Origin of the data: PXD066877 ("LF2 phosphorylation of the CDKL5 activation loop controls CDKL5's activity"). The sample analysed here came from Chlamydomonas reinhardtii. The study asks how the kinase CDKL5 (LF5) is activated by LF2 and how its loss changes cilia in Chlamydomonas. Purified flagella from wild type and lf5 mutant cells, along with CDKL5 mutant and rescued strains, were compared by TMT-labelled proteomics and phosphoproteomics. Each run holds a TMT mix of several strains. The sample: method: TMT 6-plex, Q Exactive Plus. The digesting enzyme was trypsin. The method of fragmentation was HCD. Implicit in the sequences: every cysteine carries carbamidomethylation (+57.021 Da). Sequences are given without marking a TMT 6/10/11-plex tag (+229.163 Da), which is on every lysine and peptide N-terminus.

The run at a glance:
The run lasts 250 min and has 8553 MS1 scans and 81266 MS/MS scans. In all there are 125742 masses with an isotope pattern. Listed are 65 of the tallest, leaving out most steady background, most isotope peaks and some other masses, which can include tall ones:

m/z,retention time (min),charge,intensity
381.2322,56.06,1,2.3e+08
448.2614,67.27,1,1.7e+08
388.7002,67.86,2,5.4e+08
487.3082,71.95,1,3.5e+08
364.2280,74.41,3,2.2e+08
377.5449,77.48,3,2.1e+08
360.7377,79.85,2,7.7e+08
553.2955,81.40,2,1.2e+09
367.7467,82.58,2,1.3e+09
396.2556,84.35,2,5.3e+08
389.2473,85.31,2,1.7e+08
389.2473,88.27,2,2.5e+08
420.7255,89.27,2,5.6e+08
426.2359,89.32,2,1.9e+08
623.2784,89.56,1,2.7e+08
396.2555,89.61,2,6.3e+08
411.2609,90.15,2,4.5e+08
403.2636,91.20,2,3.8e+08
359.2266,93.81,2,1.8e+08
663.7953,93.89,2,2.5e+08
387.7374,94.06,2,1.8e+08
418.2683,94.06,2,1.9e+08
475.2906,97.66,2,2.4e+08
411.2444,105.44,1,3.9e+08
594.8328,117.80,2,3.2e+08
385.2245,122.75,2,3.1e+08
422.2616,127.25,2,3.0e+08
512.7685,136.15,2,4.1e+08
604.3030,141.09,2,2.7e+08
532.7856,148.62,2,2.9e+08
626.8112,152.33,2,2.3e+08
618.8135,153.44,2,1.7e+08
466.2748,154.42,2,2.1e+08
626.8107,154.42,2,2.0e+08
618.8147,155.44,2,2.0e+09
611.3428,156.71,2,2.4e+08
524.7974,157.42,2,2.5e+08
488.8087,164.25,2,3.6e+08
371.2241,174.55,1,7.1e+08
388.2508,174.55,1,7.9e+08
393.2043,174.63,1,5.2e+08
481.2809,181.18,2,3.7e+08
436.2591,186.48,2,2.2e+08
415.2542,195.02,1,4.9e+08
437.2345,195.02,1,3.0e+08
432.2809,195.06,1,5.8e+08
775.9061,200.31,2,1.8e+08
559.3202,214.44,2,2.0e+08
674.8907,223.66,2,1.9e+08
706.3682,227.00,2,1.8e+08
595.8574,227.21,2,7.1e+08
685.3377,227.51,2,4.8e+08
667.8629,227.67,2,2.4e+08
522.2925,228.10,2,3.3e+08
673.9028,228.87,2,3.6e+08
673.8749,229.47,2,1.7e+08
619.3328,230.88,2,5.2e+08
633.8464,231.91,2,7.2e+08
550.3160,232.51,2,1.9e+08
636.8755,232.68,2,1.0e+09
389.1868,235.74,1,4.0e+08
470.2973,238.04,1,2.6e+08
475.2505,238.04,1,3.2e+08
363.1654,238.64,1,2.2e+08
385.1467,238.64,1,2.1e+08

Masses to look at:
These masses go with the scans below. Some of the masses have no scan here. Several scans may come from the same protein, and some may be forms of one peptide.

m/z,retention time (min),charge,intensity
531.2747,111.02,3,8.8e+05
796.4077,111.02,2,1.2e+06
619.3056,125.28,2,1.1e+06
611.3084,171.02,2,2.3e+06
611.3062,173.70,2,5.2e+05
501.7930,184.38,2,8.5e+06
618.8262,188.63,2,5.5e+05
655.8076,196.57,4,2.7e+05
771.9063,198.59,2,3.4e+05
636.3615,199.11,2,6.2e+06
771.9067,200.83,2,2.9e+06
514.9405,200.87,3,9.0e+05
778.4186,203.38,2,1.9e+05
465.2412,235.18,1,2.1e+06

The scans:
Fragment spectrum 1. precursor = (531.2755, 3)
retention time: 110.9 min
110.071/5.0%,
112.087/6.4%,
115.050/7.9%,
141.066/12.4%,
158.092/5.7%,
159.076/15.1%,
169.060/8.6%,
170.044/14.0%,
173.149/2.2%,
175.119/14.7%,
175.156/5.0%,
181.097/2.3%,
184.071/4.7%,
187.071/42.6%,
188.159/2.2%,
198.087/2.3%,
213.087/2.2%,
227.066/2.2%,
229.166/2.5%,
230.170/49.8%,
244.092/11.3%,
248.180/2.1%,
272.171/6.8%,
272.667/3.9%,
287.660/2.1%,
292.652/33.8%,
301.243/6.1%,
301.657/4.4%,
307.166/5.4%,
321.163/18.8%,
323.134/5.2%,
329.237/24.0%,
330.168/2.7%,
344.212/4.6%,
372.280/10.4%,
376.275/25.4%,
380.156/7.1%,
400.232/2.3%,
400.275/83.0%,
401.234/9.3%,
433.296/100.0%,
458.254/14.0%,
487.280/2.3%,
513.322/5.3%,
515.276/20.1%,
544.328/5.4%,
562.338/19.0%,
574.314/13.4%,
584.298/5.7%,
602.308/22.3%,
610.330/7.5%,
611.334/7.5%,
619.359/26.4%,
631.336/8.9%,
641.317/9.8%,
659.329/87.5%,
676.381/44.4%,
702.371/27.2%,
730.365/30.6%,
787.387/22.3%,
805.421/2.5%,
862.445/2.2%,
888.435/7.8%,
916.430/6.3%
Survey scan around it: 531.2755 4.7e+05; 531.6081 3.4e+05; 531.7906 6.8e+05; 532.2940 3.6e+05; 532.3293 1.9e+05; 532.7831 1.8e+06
Peak labels:
- y_1 +K, 376.275
- y_2 +G, 433.296
- y_3 +E, 562.338
- y_4 +G, 619.359
- y_5 +G, 676.381
- y_6 +E, 805.421
- y_7 +G, 862.445
- b_2 +GG, 344.212
- b_3 +G, 401.234
- b_4 +G, 458.254
- b_5 +G, 515.276
- b_6 +S, 602.308
- b_7 +G, 659.329
- b_8 +A, 730.365
- b_9 +G, 787.387
- b_10 +E, 916.430
- y_3-H2O, 544.328
- y_3-H2O++, 272.667
- b_6-H2O, 584.298
- b_7-H2O, 641.317
- a_5, 487.280
- a_6, 574.314
- a_7, 631.336
- a_8, 702.371
- a_10, 888.435
- int. GG, 115.050
- int. GE-CO, 159.076
- int. GE-H2O, 169.060
- int. GE, 187.071
- int. GEG, 244.092
- cleaved tag, 230.170
Ranking:
1. GGGGGSGAGEGGEGK (confidence 99%)

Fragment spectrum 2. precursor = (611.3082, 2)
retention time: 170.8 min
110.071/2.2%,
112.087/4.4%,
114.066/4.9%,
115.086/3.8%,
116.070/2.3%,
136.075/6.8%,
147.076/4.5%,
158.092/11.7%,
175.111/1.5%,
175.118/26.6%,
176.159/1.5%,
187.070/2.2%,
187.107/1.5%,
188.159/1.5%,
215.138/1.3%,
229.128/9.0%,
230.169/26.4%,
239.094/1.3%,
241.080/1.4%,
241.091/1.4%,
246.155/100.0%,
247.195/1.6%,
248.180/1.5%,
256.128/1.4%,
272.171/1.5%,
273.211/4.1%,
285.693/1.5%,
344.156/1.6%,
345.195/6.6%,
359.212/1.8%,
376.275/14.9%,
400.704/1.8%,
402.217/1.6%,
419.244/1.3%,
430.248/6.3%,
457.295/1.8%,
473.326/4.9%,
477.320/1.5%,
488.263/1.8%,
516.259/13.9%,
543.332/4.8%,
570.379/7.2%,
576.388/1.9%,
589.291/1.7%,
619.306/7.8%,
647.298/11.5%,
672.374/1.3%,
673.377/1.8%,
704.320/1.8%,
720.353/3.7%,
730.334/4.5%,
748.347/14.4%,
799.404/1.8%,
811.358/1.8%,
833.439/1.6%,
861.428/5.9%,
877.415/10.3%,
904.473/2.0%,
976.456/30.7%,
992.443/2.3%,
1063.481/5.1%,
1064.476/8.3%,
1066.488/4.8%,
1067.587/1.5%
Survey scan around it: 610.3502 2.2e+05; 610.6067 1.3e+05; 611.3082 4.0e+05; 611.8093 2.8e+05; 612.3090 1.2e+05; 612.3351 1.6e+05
Peak labels:
- y_1 +R, 175.118
- y_2 +A, 246.155
- y_8, 877.415
- b_1 +D, 345.195
- b_2 +G, 402.217
- b_3 +N, 516.259
- b_4 +M, 647.298
- b_5 +T, 748.347
- b_6 +L, 861.428
- b_7 +D, 976.456
- y_1-NH3, 158.092
- y_2-NH3, 229.128
- y_3-NH3, 344.156
- b_5-H2O, 730.334
- a_3, 488.263
- a_4, 619.306
- a_5, 720.353
- a_6, 833.439
- int. DA, 187.070
- int. TL, 215.138
- immonium R-NH3, 112.087
- cleaved tag, 230.169
Ranking:
1. DGNMTLDAR (confidence 99%)

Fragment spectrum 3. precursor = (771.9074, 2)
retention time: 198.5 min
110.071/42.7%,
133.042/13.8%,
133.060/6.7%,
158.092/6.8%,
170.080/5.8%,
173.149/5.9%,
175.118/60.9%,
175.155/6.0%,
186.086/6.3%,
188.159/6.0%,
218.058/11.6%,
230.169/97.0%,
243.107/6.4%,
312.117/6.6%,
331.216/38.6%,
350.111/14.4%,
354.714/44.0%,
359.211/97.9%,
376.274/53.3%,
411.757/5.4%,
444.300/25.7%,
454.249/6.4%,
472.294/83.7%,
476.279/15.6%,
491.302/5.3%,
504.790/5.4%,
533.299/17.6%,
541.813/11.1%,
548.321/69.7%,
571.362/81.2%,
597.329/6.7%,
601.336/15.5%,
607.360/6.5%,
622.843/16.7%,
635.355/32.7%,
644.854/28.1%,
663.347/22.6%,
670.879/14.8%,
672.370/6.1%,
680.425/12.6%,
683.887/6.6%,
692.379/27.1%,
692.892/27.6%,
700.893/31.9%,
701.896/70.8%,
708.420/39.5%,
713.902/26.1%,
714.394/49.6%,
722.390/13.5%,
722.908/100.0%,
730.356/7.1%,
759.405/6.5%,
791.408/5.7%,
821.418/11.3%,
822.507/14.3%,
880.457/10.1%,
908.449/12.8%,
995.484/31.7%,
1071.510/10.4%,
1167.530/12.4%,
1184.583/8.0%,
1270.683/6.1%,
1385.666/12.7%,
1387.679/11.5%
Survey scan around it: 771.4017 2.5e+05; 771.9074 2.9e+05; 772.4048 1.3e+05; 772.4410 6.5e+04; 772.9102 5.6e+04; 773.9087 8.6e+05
Peak labels:
- y_1 +K, 376.274
- y_2 +D, 491.302
- y_3 +G, 548.321
- y_4 +D, 663.347
- y_6 +SA, 821.418
- y_7 +S, 908.449
- y_8 +Y, 1071.510
- y_9 +L, 1184.583
- b_1 +E, 359.211
- b_2 +L, 472.294
- b_3 +Y, 635.355
- b_4 +S, 722.390
- b_6 +SA, 880.457
- b_7 +D, 995.484
- b_9 +GD, 1167.530
- b_5-H2O, 791.408
- a_1, 331.216
- a_2, 444.300
- a_3, 607.360
- cleaved tag, 230.169
Ranking:
1. ELYSSADGDK (confidence 99%)

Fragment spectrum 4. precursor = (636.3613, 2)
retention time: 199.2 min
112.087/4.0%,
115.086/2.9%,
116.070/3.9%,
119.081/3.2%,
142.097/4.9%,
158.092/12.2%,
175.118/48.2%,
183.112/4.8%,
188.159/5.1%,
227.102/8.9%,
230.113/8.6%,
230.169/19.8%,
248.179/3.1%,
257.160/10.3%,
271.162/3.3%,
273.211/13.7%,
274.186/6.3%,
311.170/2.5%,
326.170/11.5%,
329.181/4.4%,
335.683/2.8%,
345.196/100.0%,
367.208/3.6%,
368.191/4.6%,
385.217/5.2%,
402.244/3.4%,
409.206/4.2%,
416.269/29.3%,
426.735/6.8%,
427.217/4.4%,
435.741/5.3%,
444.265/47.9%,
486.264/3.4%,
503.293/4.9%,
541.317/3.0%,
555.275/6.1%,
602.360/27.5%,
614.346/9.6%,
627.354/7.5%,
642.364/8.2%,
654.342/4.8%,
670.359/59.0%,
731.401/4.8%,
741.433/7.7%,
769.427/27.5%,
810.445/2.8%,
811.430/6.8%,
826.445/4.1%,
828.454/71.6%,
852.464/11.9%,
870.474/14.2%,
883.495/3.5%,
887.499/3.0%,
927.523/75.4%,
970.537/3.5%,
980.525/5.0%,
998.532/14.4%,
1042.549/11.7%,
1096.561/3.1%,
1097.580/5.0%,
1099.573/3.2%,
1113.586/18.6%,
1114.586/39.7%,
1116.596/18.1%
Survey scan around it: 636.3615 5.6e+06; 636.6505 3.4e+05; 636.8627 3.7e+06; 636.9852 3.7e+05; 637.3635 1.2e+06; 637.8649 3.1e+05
Peak labels:
- y_1 +R, 175.118
- y_2 +V, 274.186
- y_3 +Q, 402.244
- y_4 +T, 503.293
- y_5 +V, 602.360
- y_6 +E, 731.401
- y_7 +P, 828.454
- y_8 +V, 927.523
- b_1 +D, 345.196
- b_2 +V, 444.265
- b_3 +P, 541.317
- b_4 +E, 670.359
- b_5 +V, 769.427
- b_6 +T, 870.474
- b_7 +Q, 998.532
- y_1-NH3, 158.092
- y_2-NH3, 257.160
- y_3-NH3, 385.217
- y_4-NH3, 486.264
- y_7-H2O, 810.445
- y_7-NH3, 811.430
- b_6-H2O, 852.464
- b_7-H2O, 980.525
- a_2, 416.269
- a_4, 642.364
- a_5, 741.433
- a_7, 970.537
- precursor-H2O++, 627.354
- int. PE, 227.102
- int. TQ, 230.113
- int. VTQ-H2O, 311.170
- int. VPE, 326.170
- int. VTQ, 329.181
- int. PEVT, 427.217
- int. PEVTQ, 555.275
- int. PEVTQV, 654.342
- immonium R-NH3, 112.087
- cleaved tag, 230.169
Ranking:
1. DVPEVTQVR (confidence 99%)

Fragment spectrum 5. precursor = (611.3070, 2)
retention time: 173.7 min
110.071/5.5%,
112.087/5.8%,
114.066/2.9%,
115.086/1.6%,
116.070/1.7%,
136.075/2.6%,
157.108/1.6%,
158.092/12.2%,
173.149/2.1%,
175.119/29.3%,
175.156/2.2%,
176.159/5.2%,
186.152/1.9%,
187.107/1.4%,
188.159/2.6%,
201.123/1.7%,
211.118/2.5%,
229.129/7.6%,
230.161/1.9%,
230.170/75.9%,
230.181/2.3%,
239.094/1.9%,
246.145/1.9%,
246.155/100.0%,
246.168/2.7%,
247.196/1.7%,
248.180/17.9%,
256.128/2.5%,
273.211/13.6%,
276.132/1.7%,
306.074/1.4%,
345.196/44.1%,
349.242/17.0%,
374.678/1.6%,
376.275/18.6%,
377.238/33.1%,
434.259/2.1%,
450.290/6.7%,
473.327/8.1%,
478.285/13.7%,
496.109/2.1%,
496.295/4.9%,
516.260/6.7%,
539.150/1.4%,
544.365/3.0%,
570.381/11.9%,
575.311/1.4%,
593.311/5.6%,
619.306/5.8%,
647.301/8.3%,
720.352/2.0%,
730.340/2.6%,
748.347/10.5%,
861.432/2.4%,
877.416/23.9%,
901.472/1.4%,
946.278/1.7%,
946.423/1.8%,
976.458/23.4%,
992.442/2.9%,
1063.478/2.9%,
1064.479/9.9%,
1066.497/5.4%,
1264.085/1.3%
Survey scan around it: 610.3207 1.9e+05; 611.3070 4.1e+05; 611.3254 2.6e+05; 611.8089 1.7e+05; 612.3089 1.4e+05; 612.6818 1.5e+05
Same precursor as scan 2, but 3 min later. The peaks in common include that scan's b_3, b_4, b_5, b_6, b_7, y_1, y_2 and y_8.
Peak labels:
- y_1 +R, 175.119
- y_2 +A, 246.155
- y_5 +TLD, 575.311
- y_8 +GNM, 877.416
- b_1 +D, 345.196
- b_3 +GN, 516.260
- b_4 +M, 647.301
- b_5 +T, 748.347
- b_6 +L, 861.432
- b_7 +D, 976.458
- y_1-H2O, 157.108
- y_1-NH3, 158.092
- y_2-NH3, 229.129
- b_5-H2O, 730.340
- a_4, 619.306
- a_5, 720.352
- immonium R-NH3, 112.087
- cleaved tag, 230.170
Ranking:
1. DGNMTLDAR (confidence 99%)

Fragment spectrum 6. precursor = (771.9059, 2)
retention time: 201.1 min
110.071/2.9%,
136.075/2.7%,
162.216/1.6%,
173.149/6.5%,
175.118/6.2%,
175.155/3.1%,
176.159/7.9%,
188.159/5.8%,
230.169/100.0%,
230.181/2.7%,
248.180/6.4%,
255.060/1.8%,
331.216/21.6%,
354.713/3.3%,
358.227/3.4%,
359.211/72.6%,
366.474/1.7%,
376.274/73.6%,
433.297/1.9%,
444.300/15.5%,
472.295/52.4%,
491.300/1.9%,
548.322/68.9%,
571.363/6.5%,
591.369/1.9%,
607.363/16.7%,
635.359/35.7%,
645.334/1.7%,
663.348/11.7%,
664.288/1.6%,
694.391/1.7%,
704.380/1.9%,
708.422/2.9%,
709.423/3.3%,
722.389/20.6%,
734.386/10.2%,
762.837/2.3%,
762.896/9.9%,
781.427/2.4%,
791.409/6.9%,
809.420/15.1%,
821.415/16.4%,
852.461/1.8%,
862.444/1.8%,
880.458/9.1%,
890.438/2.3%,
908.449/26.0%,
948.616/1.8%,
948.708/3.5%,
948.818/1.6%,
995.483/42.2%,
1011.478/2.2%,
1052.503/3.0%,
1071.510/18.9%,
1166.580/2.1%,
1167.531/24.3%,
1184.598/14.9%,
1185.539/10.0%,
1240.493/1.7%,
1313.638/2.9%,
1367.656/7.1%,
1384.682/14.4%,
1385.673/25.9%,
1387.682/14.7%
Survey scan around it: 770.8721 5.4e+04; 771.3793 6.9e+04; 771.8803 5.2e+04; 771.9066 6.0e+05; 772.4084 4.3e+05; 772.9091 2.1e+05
The same precursor as scan 3, but 3 min later. Recurring here: that scan's y_1, y_2, y_3, y_4, y_6, y_7, y_8 and y_9.
Peak labels:
- y_1 +K, 376.274
- y_2 +D, 491.300
- y_3 +G, 548.322
- y_4 +D, 663.348
- y_5 +A, 734.386
- y_6 +S, 821.415
- y_7 +S, 908.449
- y_8 +Y, 1071.510
- y_9 +L, 1184.598
- b_1 +E, 359.211
- b_2 +L, 472.295
- b_3 +Y, 635.359
- b_4 +S, 722.389
- b_5 +S, 809.420
- b_6 +A, 880.458
- b_7 +D, 995.483
- b_8 +G, 1052.503
- b_9 +D, 1167.531
- y_4-H2O, 645.334
- y_7-H2O, 890.438
- y_9-H2O, 1166.580
- b_4-H2O, 704.380
- b_5-H2O, 791.409
- b_6-H2O, 862.444
- a_1, 331.216
- a_2, 444.300
- a_3, 607.363
- a_4, 694.391
- a_5, 781.427
- a_6, 852.461
- precursor-H2O++, 762.896
- immonium Y, 136.075
- cleaved tag, 230.169
Ranking:
1. ELYSSADGDK (confidence 99%)

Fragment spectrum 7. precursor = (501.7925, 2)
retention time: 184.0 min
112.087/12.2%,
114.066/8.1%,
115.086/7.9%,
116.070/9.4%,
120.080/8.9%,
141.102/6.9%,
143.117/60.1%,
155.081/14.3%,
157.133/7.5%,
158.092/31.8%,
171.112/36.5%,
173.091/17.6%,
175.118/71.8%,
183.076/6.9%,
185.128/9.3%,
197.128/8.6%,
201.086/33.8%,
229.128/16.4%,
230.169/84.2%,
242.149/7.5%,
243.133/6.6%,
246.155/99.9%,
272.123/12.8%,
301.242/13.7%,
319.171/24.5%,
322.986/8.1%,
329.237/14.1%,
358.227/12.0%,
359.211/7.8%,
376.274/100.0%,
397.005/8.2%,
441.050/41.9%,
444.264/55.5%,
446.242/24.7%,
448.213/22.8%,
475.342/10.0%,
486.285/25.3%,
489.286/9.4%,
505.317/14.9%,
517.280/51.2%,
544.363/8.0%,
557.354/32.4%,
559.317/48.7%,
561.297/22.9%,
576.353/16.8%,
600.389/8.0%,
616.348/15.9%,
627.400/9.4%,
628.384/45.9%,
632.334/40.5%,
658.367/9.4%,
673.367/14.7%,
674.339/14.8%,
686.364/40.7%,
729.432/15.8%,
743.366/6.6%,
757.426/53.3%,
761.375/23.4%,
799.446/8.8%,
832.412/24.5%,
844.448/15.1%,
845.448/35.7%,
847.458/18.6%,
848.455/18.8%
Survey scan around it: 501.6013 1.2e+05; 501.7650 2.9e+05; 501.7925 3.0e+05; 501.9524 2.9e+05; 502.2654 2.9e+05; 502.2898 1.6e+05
Peak labels:
- y_1 +R, 175.118
- y_2 +A, 246.155
- y_5 +LAE, 559.317
- y_6 +D, 674.339
- b_1 +V, 329.237
- b_2 +D, 444.264
- b_4 +LA, 628.384
- b_5 +E, 757.426
- y_1-NH3, 158.092
- y_2-NH3, 229.128
- a_1, 301.242
- a_4, 600.389
- a_5, 729.432
- int. AEA, 272.123
- immonium R-NH3, 112.087
- cleaved tag, 230.169
Ranking:
1. VDLAEAR (confidence 80%)

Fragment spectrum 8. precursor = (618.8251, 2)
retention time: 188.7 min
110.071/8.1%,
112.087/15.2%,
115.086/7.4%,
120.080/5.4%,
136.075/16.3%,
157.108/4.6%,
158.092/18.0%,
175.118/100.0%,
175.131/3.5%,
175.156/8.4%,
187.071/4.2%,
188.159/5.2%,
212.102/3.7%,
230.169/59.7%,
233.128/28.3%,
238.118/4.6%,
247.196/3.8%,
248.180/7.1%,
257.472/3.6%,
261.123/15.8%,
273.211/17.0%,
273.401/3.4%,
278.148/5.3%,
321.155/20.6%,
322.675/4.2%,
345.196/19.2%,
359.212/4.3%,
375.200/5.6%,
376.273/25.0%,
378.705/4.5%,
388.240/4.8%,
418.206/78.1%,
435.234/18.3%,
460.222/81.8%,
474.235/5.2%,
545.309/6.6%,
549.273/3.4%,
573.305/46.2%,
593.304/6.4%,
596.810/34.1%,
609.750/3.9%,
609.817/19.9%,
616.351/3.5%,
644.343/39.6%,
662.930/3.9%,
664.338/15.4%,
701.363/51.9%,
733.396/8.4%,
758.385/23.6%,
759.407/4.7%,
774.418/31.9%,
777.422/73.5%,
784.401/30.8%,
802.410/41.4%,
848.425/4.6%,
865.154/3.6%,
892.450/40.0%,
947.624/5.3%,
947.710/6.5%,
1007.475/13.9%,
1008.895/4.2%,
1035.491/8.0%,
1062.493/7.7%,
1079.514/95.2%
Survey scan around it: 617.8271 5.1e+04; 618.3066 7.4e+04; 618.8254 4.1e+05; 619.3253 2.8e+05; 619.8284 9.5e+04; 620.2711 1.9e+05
Peak labels:
- y_1 +R, 175.118
- y_3 +PY, 435.234
- y_5 +GT, 593.304
- y_6 +A, 664.338
- y_7 +L, 777.422
- y_8 +D, 892.450
- b_1 +D, 345.196
- b_2 +D, 460.222
- b_3 +L, 573.305
- b_4 +A, 644.343
- b_5 +G, 701.363
- b_6 +T, 802.410
- y_1-H2O, 157.108
- y_1-NH3, 158.092
- y_2-NH3, 321.155
- y_3-NH3, 418.206
- y_7-H2O, 759.407
- b_6-H2O, 784.401
- a_3, 545.309
- a_4, 616.351
- a_6, 774.418
- precursor-H2O++, 609.817
- int. PY-CO, 233.128
- int. PY, 261.123
- immonium R-NH3, 112.087
- immonium Y, 136.075
- cleaved tag, 230.169
Ranking:
1. DDLAGTPYR (confidence 99%)

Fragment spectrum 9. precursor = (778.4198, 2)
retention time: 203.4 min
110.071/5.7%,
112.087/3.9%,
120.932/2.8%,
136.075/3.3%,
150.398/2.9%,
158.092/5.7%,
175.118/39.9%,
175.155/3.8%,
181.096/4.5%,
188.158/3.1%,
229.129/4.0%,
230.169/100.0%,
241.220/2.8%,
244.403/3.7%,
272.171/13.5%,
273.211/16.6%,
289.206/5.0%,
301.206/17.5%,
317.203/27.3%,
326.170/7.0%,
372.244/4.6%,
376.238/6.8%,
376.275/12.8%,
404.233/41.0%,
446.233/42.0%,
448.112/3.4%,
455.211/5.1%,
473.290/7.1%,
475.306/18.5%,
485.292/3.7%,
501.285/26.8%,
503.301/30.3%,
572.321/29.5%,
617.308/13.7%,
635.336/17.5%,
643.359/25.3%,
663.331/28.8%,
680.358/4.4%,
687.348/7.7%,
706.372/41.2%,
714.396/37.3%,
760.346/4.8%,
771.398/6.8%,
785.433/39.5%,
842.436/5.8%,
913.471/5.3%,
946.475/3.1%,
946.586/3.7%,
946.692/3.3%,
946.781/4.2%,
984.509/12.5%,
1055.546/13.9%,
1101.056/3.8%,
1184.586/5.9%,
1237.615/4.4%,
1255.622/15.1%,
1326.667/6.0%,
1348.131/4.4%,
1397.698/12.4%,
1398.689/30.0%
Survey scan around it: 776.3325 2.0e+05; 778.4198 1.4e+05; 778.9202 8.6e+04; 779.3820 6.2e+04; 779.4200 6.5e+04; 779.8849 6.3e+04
Peak labels:
- y_1 +R, 175.118
- y_4 +EAA, 446.233
- y_7 +PLD, 771.398
- y_8 +A, 842.436
- y_9 +A, 913.471
- y_10 +A, 984.509
- y_11 +A, 1055.546
- y_12 +E, 1184.586
- y_13 +A, 1255.622
- b_1 +A, 301.206
- b_2 +A, 372.244
- b_3 +E, 501.285
- b_4 +A, 572.321
- b_5 +A, 643.359
- b_6 +A, 714.396
- b_7 +A, 785.433
- y_1-NH3, 158.092
- y_2-NH3, 229.129
- y_13-H2O, 1237.615
- a_1, 273.211
- a_3, 473.290
- int. PLD, 326.170
- int. PLDE, 455.211
- immonium R-NH3, 112.087
- cleaved tag, 230.169
Ranking:
1. AAEAAAAPLDEAAR (confidence 99%)

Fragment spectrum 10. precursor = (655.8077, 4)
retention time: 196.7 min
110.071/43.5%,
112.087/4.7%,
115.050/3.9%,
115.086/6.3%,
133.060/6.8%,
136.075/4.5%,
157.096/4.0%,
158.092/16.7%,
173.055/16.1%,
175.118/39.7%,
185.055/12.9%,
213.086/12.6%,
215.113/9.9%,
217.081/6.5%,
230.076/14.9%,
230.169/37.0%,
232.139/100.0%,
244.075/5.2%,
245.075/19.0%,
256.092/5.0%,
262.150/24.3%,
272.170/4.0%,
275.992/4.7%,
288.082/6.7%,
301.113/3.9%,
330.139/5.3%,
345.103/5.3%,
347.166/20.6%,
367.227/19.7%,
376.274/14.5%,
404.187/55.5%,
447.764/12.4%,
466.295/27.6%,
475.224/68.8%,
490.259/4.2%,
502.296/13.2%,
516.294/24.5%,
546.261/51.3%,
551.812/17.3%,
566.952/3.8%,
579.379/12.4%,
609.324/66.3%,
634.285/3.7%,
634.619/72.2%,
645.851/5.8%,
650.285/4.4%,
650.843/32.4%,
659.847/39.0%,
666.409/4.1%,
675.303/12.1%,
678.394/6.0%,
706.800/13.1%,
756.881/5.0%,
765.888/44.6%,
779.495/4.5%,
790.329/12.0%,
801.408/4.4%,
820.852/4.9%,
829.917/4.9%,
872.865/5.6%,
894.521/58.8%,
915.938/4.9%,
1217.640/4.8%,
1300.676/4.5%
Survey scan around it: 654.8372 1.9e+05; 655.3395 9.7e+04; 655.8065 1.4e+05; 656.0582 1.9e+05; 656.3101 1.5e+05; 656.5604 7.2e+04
Peak labels:
- y_1 +R, 175.118
- y_2 +G, 232.139
- y_3 +N[Deamidated], 347.166
- y_4 +G, 404.187
- y_5 +A, 475.224
- y_6 +A, 546.261
- y_7 +E, 675.303
- y_8 +D, 790.329
- b_1 +H, 367.227
- b_2 +V, 466.295
- b_3 +L, 579.379
- b_4 +S, 666.409
- b_5 +L, 779.495
- b_6 +D, 894.521
- b_6++, 447.764
- b_7++ +H, 516.294
- b_8++ +A, 551.812
- b_9 +D, 1217.640
- b_9++, 609.324
- b_10++ +T, 659.847
- b_12++ +PD, 765.888
- b_13++ +A, 801.408
- b_14++ +G, 829.917
- b_16++ +GD, 915.938
- y_1-NH3, 158.092
- y_2-NH3, 215.113
- y_3-NH3, 330.139
- b_10-H2O, 1300.676
- b_10-H2O++, 650.843
- b_12-H2O++, 756.881
- int. GG, 115.050
- int. GD, 173.055
- int. PD, 213.086
- int. DT, 217.081
- int. GGD, 230.076
- int. DE, 245.075
- int. GDD, 288.082
- int. DAGG, 301.113
- int. GGDD, 345.103
- immonium H, 110.071
- immonium R-NH3, 112.087
- cleaved tag, 230.169
Ranking:
1. HVLSLDHADTPDAGGDDEAAGN[Deamidated]GR (confidence 99%)

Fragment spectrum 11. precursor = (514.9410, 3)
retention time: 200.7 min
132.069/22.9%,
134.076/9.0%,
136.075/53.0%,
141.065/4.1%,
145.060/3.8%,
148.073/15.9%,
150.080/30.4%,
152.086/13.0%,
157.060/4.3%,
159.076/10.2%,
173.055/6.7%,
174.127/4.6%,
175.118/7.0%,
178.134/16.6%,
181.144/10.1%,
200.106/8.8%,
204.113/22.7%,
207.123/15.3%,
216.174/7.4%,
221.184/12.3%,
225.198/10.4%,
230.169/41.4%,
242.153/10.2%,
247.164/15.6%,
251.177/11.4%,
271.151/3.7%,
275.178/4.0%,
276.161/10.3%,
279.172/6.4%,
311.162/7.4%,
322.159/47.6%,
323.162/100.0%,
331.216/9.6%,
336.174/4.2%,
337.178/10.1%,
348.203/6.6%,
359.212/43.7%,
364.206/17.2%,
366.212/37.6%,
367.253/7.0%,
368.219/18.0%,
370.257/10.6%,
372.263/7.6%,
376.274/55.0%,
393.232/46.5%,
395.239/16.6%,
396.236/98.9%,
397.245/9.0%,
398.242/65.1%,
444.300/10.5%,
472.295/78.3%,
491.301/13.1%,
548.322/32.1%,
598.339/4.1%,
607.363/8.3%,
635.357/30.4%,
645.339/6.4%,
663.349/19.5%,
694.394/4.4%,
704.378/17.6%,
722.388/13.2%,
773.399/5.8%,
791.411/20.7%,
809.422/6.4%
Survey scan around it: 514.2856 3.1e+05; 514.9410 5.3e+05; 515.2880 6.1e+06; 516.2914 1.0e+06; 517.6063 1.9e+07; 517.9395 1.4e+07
Same neutral mass as scan 3, at another charge, but 2 min later. The peaks in common include scan 3's b_1, b_2, b_3, b_4, y_1, y_2, y_3 and y_4.
Peak labels:
- y_1 +K, 376.274
- y_2 +D, 491.301
- y_3 +G, 548.322
- y_4 +D, 663.349
- b_1 +E, 359.212
- b_2 +L, 472.295
- b_3 +Y, 635.357
- b_4 +S, 722.388
- b_5 +S, 809.422
- y_4-H2O, 645.339
- b_4-H2O, 704.378
- b_5-H2O, 791.411
- a_1, 331.216
- a_2, 444.300
- a_3, 607.363
- a_4, 694.394
- immonium Y, 136.075
- cleaved tag, 230.169
Ranking:
1. ELYSSADGDK (confidence 99%)

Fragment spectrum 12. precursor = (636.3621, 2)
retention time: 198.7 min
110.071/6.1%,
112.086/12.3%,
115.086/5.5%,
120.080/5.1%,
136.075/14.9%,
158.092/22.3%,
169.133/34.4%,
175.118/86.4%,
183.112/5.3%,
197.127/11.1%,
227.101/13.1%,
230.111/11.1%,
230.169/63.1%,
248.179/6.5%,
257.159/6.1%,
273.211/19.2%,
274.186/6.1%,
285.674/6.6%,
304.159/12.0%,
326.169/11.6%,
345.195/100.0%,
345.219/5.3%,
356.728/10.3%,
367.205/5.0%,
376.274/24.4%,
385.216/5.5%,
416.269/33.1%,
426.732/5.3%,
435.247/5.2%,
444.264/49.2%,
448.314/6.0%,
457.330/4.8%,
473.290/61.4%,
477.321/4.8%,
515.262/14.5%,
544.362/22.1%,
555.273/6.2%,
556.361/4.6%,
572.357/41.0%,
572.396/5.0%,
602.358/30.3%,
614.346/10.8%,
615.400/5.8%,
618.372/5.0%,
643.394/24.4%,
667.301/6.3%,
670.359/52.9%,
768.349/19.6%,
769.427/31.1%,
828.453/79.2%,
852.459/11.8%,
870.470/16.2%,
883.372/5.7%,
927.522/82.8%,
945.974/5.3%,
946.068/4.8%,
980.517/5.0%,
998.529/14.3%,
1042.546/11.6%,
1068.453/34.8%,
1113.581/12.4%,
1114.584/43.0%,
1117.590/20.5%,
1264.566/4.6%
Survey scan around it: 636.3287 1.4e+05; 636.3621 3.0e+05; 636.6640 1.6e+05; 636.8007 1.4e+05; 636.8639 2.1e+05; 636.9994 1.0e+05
Same precursor as scan 4. Shared peaks include that scan's b_5, b_6, b_7, y_1, y_2, y_5, y_7 and y_8.
Peak labels:
- y_1 +R, 175.118
- y_2 +V, 274.186
- y_5 +VTQ, 602.358
- y_7 +PE, 828.453
- y_8 +V, 927.522
- b_1 +D, 345.195
- b_2 +V, 444.264
- b_4 +PE, 670.359
- b_5 +V, 769.427
- b_6 +T, 870.470
- b_7 +Q, 998.529
- y_1-NH3, 158.092
- y_2-NH3, 257.159
- y_3-NH3, 385.216
- b_6-H2O, 852.459
- b_7-H2O, 980.517
- a_2, 416.269
- int. VP-CO, 169.133
- int. VP, 197.127
- int. PE, 227.101
- int. TQ, 230.111
- int. VPE, 326.169
- int. PEVTQ, 555.273
- immonium R-NH3, 112.086
- cleaved tag, 230.169
Ranking:
1. DVPEVTQVR (confidence 99%)

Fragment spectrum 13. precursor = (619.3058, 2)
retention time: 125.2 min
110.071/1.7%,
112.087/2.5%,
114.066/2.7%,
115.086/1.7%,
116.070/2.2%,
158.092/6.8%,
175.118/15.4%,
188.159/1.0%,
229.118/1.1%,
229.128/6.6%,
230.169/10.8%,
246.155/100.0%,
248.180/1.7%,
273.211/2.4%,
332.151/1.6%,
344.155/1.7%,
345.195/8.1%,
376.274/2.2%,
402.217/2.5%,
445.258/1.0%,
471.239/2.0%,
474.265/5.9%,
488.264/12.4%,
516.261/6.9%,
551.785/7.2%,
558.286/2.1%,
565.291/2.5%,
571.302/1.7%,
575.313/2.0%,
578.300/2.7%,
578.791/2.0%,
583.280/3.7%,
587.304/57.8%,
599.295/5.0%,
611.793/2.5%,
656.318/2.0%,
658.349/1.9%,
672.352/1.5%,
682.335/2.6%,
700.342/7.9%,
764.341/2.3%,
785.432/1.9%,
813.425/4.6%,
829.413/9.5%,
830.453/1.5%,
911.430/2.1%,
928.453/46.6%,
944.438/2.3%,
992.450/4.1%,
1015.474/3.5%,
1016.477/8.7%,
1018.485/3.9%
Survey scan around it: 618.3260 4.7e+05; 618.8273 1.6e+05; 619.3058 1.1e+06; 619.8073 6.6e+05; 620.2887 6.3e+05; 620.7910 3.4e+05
Against scan 2, the neutral mass is about 16.00 Da heavier. Shared peaks include that scan's b_1, b_2, b_3, y_1 and y_2. Shifted by that mass: scan 2's b_5 to 764.341, b_7 to 992.450.
Peak labels:
- y_1 +R, 175.118
- y_2 +A, 246.155
- y_4 +LD, 474.265
- y_5 +T, 575.313
- b_1 +D, 345.195
- b_2 +G, 402.217
- b_3 +N, 516.261
- b_5 +M[Oxidation]T, 764.341
- b_7 +LD, 992.450
- y_1-NH3, 158.092
- y_2-NH3, 229.128
- y_3-NH3, 344.155
- y_5-NH3, 558.286
- y_6-CH4SO, 658.349
- y_8-CH4SO, 829.413
- b_4-CH4SO, 599.295
- b_5-CH4SO, 700.342
- b_6-CH4SO, 813.425
- b_7-CH4SO, 928.453
- a_3, 488.264
- precursor-CH4SO++, 587.304
- int. LD, 229.118
- immonium R-NH3, 112.087
- cleaved tag, 230.169
Ranking:
1. DGNM[Oxidation]TLDAR (confidence 99%)

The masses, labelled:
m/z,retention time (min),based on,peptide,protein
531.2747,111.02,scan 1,GGGGGSGAGEGGEGK,Uncharacterized protein (A0A2K3E6T1)
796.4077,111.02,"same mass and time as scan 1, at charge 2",GGGGGSGAGEGGEGK,Uncharacterized protein (A0A2K3E6T1)
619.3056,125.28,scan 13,DGNM[Oxidation]TLDAR,Uncharacterized protein (A0A2K3E6T1)
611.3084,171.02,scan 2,DGNMTLDAR,Uncharacterized protein (A0A2K3E6T1)
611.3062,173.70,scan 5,DGNMTLDAR,Uncharacterized protein (A0A2K3E6T1)
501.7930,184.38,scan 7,VDLAEAR (uncertain),"Uncharacterized protein (A0A2K3E6T1), if the peptide is right"
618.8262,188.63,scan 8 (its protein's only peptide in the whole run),DDLAGTPYR,Pherophorin domain-containing protein (A0A2K3DNE7) (rests on one peptide)
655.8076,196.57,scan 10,HVLSLDHADTPDAGGDDEAAGN[Deamidated]GR,Uncharacterized protein (A0A2K3E6T1)
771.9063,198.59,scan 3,ELYSSADGDK,Uncharacterized protein (A0A2K3E6T1)
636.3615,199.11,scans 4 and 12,DVPEVTQVR,Uncharacterized protein (A0A2K3E6T1)
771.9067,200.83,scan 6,ELYSSADGDK,Uncharacterized protein (A0A2K3E6T1)
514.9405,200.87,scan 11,ELYSSADGDK,Uncharacterized protein (A0A2K3E6T1)
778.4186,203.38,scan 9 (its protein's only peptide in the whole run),AAEAAAAPLDEAAR,DAB1 (rests on one peptide)
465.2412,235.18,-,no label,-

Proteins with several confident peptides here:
- Scans 1, 2, 3, 4, 5, 6, 10, 11, 12 and 13: 5 peptides of Uncharacterized protein (CHLRE_01g032150v5, A0A2K3E6T1). These scans cover residues 28-37, 147-155, 538-561, 595-603 and 714-728 of its 900 residues. Scan 7 may belong here too.